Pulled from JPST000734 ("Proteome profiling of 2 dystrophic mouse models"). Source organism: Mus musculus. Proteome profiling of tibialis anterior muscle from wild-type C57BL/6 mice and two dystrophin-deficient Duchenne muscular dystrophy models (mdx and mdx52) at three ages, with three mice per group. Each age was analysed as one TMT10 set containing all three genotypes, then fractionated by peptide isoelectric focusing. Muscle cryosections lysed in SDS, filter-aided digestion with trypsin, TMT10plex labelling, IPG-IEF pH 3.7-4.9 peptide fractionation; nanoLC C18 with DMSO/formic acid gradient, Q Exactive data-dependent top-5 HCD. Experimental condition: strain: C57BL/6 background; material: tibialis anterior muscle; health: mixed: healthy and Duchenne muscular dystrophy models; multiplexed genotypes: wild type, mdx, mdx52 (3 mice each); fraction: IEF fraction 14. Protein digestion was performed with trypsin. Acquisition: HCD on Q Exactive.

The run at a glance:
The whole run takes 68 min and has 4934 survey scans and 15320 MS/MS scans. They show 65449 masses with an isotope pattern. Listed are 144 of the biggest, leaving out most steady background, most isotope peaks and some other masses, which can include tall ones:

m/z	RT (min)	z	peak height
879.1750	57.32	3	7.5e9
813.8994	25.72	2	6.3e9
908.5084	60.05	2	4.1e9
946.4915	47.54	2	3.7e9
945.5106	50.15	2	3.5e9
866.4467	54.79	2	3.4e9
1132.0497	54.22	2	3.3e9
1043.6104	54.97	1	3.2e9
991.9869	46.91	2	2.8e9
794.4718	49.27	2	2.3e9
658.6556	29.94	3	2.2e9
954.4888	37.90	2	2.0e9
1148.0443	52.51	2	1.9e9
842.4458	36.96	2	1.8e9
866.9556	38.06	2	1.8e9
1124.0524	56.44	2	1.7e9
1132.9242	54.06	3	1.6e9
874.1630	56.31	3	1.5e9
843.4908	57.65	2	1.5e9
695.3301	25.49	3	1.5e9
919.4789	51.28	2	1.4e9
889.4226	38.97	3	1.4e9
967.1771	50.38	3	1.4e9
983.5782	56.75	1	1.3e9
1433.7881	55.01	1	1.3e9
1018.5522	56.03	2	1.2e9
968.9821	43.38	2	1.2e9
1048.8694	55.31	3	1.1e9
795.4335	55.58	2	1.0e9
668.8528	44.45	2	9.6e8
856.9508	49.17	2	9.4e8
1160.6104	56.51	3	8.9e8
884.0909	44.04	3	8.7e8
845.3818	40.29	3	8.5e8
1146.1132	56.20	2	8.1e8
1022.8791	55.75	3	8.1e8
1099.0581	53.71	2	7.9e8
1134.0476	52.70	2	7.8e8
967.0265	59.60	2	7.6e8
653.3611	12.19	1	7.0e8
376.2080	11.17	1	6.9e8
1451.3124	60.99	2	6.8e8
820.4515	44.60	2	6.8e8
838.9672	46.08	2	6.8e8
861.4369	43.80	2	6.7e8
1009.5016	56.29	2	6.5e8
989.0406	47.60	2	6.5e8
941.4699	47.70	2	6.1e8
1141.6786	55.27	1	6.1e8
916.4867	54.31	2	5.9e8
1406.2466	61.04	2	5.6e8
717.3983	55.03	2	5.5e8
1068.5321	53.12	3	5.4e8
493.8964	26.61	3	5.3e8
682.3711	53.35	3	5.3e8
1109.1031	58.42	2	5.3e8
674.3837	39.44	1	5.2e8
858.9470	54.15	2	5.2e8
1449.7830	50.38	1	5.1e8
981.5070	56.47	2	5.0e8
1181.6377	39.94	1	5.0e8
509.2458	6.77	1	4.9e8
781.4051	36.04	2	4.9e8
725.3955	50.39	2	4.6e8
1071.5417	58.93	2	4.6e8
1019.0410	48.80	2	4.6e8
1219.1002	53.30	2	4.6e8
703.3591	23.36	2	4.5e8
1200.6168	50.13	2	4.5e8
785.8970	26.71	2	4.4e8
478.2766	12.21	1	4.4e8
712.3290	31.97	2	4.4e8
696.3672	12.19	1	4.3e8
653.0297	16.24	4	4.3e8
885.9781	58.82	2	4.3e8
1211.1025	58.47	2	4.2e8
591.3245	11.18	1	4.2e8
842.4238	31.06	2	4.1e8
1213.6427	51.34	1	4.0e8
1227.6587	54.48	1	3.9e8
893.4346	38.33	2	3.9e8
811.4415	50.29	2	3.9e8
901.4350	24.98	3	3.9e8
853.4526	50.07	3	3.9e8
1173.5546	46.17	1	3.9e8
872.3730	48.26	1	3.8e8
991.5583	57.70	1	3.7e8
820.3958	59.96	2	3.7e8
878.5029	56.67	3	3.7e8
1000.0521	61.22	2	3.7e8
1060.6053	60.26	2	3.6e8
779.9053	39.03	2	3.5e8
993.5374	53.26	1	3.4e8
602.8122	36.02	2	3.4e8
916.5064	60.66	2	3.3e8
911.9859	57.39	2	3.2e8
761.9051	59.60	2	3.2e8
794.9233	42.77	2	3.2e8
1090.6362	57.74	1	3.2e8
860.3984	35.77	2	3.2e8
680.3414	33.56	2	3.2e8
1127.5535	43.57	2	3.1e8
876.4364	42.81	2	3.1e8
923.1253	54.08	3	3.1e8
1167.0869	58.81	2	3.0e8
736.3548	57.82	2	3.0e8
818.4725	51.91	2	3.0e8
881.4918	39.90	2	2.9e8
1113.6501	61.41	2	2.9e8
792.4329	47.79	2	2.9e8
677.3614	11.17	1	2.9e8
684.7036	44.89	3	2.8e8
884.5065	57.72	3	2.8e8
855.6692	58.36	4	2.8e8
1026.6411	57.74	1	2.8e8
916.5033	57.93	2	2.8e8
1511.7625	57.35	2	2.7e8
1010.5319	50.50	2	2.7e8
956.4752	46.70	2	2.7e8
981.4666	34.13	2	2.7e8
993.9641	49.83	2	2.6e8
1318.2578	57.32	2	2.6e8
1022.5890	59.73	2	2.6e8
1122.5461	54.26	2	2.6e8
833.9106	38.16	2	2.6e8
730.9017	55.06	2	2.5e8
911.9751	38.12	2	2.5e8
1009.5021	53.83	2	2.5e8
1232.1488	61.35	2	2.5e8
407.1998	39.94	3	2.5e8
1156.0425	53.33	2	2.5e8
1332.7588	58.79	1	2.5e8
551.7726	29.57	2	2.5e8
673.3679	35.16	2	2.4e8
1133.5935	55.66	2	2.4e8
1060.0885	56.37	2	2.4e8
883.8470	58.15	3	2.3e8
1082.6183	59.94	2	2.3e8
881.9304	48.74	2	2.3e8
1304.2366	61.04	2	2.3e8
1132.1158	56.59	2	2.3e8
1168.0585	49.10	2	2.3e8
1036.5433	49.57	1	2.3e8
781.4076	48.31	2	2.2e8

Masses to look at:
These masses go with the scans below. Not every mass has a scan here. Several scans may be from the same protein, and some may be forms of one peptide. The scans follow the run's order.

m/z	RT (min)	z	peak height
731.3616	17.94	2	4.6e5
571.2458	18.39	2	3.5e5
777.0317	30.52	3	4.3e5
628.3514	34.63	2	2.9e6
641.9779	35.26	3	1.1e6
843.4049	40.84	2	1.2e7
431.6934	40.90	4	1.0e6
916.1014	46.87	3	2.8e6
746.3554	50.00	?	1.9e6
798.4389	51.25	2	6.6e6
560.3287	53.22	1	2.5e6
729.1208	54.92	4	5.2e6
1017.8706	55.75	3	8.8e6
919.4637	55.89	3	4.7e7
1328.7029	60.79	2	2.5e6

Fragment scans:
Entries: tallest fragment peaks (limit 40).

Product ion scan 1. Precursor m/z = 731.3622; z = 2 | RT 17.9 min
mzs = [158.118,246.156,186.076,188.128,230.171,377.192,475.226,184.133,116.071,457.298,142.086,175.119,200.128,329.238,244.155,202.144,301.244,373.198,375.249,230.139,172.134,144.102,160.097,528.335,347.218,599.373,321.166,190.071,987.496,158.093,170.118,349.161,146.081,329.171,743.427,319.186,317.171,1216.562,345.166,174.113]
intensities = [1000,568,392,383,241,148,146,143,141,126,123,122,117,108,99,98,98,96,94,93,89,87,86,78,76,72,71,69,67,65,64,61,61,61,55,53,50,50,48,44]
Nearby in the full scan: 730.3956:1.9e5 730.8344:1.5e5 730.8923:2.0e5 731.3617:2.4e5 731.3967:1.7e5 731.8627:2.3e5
Labelled peaks:
175.119,y1+ +R
246.156,y2+ +A
475.226,y5+ +GGD
329.238,b1+ +(tmt)-V
457.298,b2+ +Q
528.335,b3+ +A
599.373,b4+ +A
743.427,b6+ +SG
987.496,b8+ +EN(deam)
1216.562,b11+ +GGD
158.093,y1-NH3+
301.244,a1+
230.171,intact tag
Leading candidate: (tmt)-VQAASGEN(deam)GGDAR (98%)
From: Oxysterol-binding protein 1 (Osbp, Q3B7Z2)

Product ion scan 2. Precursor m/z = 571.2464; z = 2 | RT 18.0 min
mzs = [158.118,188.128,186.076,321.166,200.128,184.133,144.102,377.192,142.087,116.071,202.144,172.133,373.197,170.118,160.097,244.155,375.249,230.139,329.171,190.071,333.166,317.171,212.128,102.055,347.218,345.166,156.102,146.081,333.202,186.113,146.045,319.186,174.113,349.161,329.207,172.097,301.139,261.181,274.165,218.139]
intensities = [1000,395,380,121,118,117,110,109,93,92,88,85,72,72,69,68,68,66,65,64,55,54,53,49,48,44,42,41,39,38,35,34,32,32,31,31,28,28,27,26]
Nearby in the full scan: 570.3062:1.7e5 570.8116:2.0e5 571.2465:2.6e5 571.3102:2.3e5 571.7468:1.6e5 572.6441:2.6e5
Labelled peaks: none
Leading candidate: not identified

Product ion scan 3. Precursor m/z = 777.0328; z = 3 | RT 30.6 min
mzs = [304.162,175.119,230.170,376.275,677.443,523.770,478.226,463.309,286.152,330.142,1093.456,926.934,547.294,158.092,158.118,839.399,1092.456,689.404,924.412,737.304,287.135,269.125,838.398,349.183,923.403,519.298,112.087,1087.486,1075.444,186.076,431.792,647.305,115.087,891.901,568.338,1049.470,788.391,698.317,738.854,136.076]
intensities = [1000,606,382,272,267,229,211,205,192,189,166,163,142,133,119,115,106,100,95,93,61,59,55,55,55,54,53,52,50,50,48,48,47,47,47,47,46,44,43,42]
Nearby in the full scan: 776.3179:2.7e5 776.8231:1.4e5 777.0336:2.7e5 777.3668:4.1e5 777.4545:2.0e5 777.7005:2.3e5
Labelled peaks:
175.119,y1+ +R
349.183,y3+ +SS
478.226,y4+ +E
737.304,y7+ +SGD
923.403,y9+ +SV
891.901,y16++
547.294,b3+ +(tmt)-TSE
523.770,b7++
647.305,b9++ +SC(cam)
158.092,y1-NH3+
738.854,b11-NH3++
519.298,a3+
112.087,imm R-NH3
230.170,intact tag
Leading candidate: (tmt)-TSELRDDSC(cam)ISVSGDESSR (90%)
From: Coiled-coil domain-containing protein 186 (Ccdc186, Q8C9S4)

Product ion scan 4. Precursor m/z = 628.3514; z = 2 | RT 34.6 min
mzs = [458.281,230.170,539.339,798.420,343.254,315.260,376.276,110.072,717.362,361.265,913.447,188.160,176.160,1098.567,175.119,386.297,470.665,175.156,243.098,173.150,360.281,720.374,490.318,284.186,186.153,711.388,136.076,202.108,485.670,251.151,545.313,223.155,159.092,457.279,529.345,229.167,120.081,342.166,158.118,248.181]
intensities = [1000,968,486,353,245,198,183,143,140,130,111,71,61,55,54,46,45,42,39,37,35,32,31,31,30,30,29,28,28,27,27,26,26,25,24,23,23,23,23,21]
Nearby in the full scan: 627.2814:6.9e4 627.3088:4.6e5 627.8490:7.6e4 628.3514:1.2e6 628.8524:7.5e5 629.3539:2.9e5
Labelled peaks:
376.276,y1+ +K(tmt)
539.339,y2+ +Y
711.388,y4+ +GD
798.420,y5+ +S
913.447,y6+ +N(deam)
343.254,b1+ +(tmt)-L
458.281,b2+ +N(deam)
545.313,b3+ +S
717.362,b5+ +GD
315.260,a1+
136.076,imm Y
230.170,intact tag
Leading candidate: (tmt)-LN(deam)SGDYK(tmt) (99%)
From: Staphylococcal nuclease domain-containing protein 1 (Snd1, Q78PY7)

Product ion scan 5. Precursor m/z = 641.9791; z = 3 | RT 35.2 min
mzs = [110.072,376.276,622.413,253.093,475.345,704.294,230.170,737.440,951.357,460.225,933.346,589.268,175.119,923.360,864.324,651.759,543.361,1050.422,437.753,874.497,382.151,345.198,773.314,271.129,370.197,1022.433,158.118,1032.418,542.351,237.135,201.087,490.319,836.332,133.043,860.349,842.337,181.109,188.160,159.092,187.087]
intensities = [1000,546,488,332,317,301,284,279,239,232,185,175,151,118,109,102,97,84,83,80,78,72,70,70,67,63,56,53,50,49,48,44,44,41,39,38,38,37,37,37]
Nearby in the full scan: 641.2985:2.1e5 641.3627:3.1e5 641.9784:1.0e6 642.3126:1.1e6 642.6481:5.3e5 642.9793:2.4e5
Labelled peaks:
376.276,y1+ +K(tmt)
475.345,y2+ +V
622.413,y3+ +F
737.440,y4+ +D
874.497,y5+ +H
437.753,y5++
345.198,b1+ +(tmt)-D
460.225,b2+ +D
589.268,b3+ +E
704.294,b4+ +D
864.324,b5+ +C(cam)
951.357,b6+ +S
1050.422,b7+ +V
651.759,b9++ +HD
933.346,b6-H2O+
1032.418,b7-H2O+
836.332,a5+
923.360,a6+
1022.433,a7+
237.135,int(VH)
253.093,int(HD)
110.072,imm H
133.043,imm C(cam)
230.170,intact tag
Leading candidate: (tmt)-DDEDC(cam)SVHDFVK(tmt) (99%)
From: A-kinase anchor protein 6 (Akap6, Q2VEB4)

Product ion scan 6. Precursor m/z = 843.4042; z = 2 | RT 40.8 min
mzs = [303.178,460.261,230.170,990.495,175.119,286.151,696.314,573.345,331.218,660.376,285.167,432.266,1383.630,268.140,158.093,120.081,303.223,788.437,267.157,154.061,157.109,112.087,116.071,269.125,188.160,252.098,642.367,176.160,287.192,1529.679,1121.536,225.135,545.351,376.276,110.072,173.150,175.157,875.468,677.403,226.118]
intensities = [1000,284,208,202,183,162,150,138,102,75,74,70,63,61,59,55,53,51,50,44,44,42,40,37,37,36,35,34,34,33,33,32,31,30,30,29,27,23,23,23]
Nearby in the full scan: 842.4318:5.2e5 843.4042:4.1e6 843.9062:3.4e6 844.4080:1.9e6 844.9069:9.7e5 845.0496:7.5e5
Labelled peaks:
175.119,y1+ +R
303.178,y2+ +Q
696.314,y5+ +MFD
331.218,b1+ +(tmt)-T
460.261,b2+ +E
573.345,b3+ +L
660.376,b4+ +S
788.437,b5+ +Q
875.468,b6+ +S
990.495,b7+ +D
1121.536,b8+ +M
1383.630,b10+ +FD
157.109,y1-H2O+
158.093,y1-NH3+
285.167,y2-H2O+
286.151,y2-NH3+
642.367,b4-H2O+
303.223,a1+
432.266,a2+
545.351,a3+
112.087,imm R-NH3
120.081,imm F
230.170,intact tag
Leading candidate: (tmt)-TELSQSDMFDQR (99%)
From: Eukaryotic peptide chain release factor subunit 1 (Etf1, Q8BWY3)

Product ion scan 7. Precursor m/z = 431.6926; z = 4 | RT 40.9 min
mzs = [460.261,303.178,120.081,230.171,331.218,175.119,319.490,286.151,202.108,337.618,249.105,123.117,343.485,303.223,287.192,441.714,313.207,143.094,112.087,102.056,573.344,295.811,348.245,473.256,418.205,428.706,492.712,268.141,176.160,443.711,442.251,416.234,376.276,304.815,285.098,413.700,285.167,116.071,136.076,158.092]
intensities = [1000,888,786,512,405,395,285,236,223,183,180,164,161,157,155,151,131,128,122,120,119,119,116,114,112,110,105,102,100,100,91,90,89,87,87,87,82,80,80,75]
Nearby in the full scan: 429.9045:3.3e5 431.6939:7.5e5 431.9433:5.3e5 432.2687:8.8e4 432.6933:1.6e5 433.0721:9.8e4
Against scan 6, the neutral mass is about 37.95 Da heavier. Shared peaks include scan 6's b1+, b2+, b3+, y1+ and y2+.
Labelled peaks:
175.119,y1+ +R
303.178,y2+ +Q
418.205,y3+ +D
331.218,b1+ +(tmt)-T
460.261,b2+ +E
573.344,b3+ +L
158.092,y1-NH3+
285.167,y2-H2O+
286.151,y2-NH3+
442.251,b2-H2O+
303.223,a1+
102.056,imm E
112.087,imm R-NH3
120.081,imm F
230.171,intact tag
Leading candidate: (tmt)-TELSQSDMFDQR and a calcium ion in place of two protons (+37.947 Da), position not fixed by the fragments (90%)
From: Eukaryotic peptide chain release factor subunit 1 (Etf1, Q8BWY3)

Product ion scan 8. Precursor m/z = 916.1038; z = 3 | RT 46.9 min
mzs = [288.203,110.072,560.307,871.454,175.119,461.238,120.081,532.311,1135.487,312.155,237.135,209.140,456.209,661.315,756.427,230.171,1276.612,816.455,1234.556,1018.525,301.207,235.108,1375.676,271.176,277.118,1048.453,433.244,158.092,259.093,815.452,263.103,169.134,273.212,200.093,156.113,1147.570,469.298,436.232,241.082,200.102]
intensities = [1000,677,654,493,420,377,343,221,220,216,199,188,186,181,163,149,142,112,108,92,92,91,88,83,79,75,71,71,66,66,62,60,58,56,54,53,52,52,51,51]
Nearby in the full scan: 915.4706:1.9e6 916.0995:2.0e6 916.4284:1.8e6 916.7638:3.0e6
Labelled peaks:
175.119,y1+ +R
288.203,y2+ +I
661.315,y5+ +EED
1048.453,y9+
1135.487,y10+ +S
1234.556,y11+ +V
301.207,b1+ +(tmt)-A
461.238,b2+ +C(cam)
560.307,b3+ +V
756.427,b5+ +PV
871.454,b6+ +D
1018.525,b7+ +F
1147.570,b8+ +E
1276.612,b9+ +E
1375.676,b10+ +V
158.092,y1-NH3+
271.176,y2-NH3+
273.212,a1+
433.244,a2+
532.311,a3+
209.140,int(VH-CO)
235.108,int(DF-CO)
237.135,int(VH)
241.082,int(EE-H2O)
259.093,int(EE)
263.103,int(DF)
277.118,int(FE)
312.155,int(PVD)
110.072,imm H
120.081,imm F
230.171,intact tag
Leading candidate: (tmt)-AC(cam)VPVDFEEVHVSSNADEEDIR (99%)
From: Isocitrate dehydrogenase [NAD] subunit gamma 1, mitochondrial (Idh3g, P70404)

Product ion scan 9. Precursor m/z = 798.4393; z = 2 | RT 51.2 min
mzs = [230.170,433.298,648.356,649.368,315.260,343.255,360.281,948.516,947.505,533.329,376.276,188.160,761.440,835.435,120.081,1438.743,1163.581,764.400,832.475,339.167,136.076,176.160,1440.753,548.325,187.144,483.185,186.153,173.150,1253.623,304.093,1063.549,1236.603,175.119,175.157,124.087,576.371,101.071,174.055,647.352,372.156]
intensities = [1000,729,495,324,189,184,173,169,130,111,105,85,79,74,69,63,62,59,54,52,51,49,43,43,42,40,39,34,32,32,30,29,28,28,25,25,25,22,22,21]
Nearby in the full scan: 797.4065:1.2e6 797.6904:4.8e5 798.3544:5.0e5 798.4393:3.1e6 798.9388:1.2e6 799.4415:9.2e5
Labelled peaks:
376.276,y1+ +K(tmt)
433.298,y2+ +G
548.325,y3+ +D
649.368,y4+ +T
764.400,y5+ +D
835.435,y6+ +A
948.516,y7+ +L
1063.549,y8+ +D
1253.623,y9+ +W(kyn)
343.255,b1+ +(tmt)-I
533.329,b2+ +W(kyn)
648.356,b3+ +D
761.440,b4+ +L
832.475,b5+ +A
947.505,b6+ +D
1163.581,b8+ +TD
1236.603,y9-NH3+
315.260,a1+
230.170,intact tag
Leading candidate: (tmt)-IW(kyn)DLADTDGK(tmt) (90%)
From: Epidermal growth factor receptor substrate 15 (Eps15, P42567)

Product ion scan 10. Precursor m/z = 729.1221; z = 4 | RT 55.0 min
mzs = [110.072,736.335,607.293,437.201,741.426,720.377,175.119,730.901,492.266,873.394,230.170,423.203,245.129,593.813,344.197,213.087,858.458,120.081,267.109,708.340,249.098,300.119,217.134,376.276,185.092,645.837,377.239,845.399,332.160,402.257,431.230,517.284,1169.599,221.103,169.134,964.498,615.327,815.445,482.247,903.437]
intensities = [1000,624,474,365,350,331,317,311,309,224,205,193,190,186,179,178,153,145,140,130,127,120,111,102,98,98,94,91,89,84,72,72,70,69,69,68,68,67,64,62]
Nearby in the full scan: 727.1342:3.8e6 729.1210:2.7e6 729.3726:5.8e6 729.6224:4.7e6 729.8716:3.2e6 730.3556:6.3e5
Labelled peaks:
175.119,y1+ +R
402.257,y3+ +AR
517.284,y4+ +D
593.813,y11++
858.458,y16++
964.498,y18++ +PD
377.239,b1+ +(tmt)-F
492.266,b2+ +N(deam)
607.293,b3+ +D
736.335,b4+ +E
873.394,b5+ +H
437.201,b5++
1169.599,y11-NH3+
708.340,a4+
845.399,a5+
185.092,int(SP)
213.087,int(PD)
217.134,int(PF-CO)
245.129,int(PF)
249.098,int(EH-H2O)
267.109,int(EH)
300.119,int(PDS)
332.160,int(SPF)
344.197,int(PFV)
431.230,int(SPFV)
110.072,imm H
120.081,imm F
230.170,intact tag
Leading candidate: (tmt)-FN(deam)DEHIPDSPFVVPVASLSDDARR (90%)
From: Filamin-C (Flnc, Q8VHX6)

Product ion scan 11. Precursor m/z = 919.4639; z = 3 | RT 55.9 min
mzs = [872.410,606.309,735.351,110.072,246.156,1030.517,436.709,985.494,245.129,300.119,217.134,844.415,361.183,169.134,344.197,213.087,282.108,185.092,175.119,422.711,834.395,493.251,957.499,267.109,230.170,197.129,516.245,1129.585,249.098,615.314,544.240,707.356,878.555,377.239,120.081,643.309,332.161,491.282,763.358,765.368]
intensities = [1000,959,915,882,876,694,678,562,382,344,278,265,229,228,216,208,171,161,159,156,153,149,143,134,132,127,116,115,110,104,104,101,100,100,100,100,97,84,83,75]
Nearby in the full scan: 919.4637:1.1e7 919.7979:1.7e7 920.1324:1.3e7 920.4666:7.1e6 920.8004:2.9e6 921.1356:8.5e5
Labelled peaks:
175.119,y1+ +R
246.156,y2+ +A
361.183,y3+ +D
763.358,y7+
834.395,y8+ +A
1030.517,y10+ +PV
1129.585,y11+ +V
377.239,b1+ +(tmt)-F
491.282,b2+ +N
606.309,b3+ +D
735.351,b4+ +E
872.410,b5+ +H
436.709,b5++
985.494,b6+ +I
493.251,b6++
707.356,a4+
844.415,a5+
957.499,a6+
169.134,int(VP-CO)
185.092,int(SP)
197.129,int(VP)
213.087,int(PD)
217.134,int(PF-CO)
245.129,int(PF)
249.098,int(EH-H2O)
267.109,int(EH)
282.108,int(PDS-H2O)
300.119,int(PDS)
332.161,int(SPF)
344.197,int(PFV)
544.240,int(PDSPF)
643.309,int(PDSPFV)
110.072,imm H
120.081,imm F
230.170,intact tag
Leading candidate: (tmt)-FNDEHIPDSPFVVPVASLSDDAR (99%)
From: Filamin-C (Flnc, Q8VHX6)

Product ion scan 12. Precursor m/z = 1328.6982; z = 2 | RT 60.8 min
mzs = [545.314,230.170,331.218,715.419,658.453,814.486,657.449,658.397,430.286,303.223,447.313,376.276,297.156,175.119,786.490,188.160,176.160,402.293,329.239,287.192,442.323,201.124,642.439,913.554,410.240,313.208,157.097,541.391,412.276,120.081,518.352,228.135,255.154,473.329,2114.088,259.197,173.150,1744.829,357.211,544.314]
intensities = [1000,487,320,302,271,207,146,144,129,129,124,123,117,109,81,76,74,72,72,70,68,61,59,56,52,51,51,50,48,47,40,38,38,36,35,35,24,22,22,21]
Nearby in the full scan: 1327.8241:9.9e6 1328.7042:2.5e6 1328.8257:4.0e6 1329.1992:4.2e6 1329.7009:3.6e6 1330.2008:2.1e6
Labelled peaks:
175.119,y1+ +R
331.218,b1+ +(tmt)-T
430.286,b2+ +V
545.314,b3+ +D
658.397,b4+ +I
715.419,b5+ +G
814.486,b6+ +V
913.554,b7+ +V
412.276,b2-H2O+
303.223,a1+
402.293,a2+
786.490,a6+
157.097,int(GV)
201.124,int(VT)
228.135,int(LN)
357.211,int(GVVT)
120.081,imm F
230.170,intact tag
Leading candidate: (tmt)-TVDIGVVTAEDALNYGFSGVMLR (90%)
From: NADH dehydrogenase [ubiquinone] iron-sulfur protein 2, mitochondrial (Ndufs2, Q91WD5)

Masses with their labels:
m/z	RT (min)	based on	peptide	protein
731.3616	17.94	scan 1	(tmt)-VQAASGEN(deam)GGDAR	Osbp
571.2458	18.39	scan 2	unknown	-
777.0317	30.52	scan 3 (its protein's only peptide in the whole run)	(tmt)-TSELRDDSC(cam)ISVSGDESSR	Ccdc186 (rests on one peptide)
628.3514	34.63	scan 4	(tmt)-LN(deam)SGDYK(tmt)	Snd1
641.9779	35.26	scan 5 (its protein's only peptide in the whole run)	(tmt)-DDEDC(cam)SVHDFVK(tmt)	Akap6 (rests on one peptide)
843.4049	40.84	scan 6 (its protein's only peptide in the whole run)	(tmt)-TELSQSDMFDQR	Etf1 (rests on one peptide)
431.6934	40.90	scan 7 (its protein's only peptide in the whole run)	(tmt)-TELSQSDMFDQR and a calcium ion in place of two protons (+37.947 Da), position not fixed by the fragments	Etf1 (rests on one peptide)
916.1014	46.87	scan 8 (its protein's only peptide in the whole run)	(tmt)-AC(cam)VPVDFEEVHVSSNADEEDIR	Idh3g (rests on one peptide)
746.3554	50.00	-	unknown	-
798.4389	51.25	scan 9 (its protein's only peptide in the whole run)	(tmt)-IW(kyn)DLADTDGK(tmt)	Eps15 (rests on one peptide)
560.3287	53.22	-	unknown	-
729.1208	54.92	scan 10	(tmt)-FN(deam)DEHIPDSPFVVPVASLSDDARR	Flnc
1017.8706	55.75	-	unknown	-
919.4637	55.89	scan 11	(tmt)-FNDEHIPDSPFVVPVASLSDDAR	Flnc
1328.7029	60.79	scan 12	(tmt)-TVDIGVVTAEDALNYGFSGVMLR	Ndufs2

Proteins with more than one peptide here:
- Scans 10 and 11: 2 peptides of Filamin-C (Flnc, Q8VHX6). These scans cover residues 2388-2411 of its 2726 residues.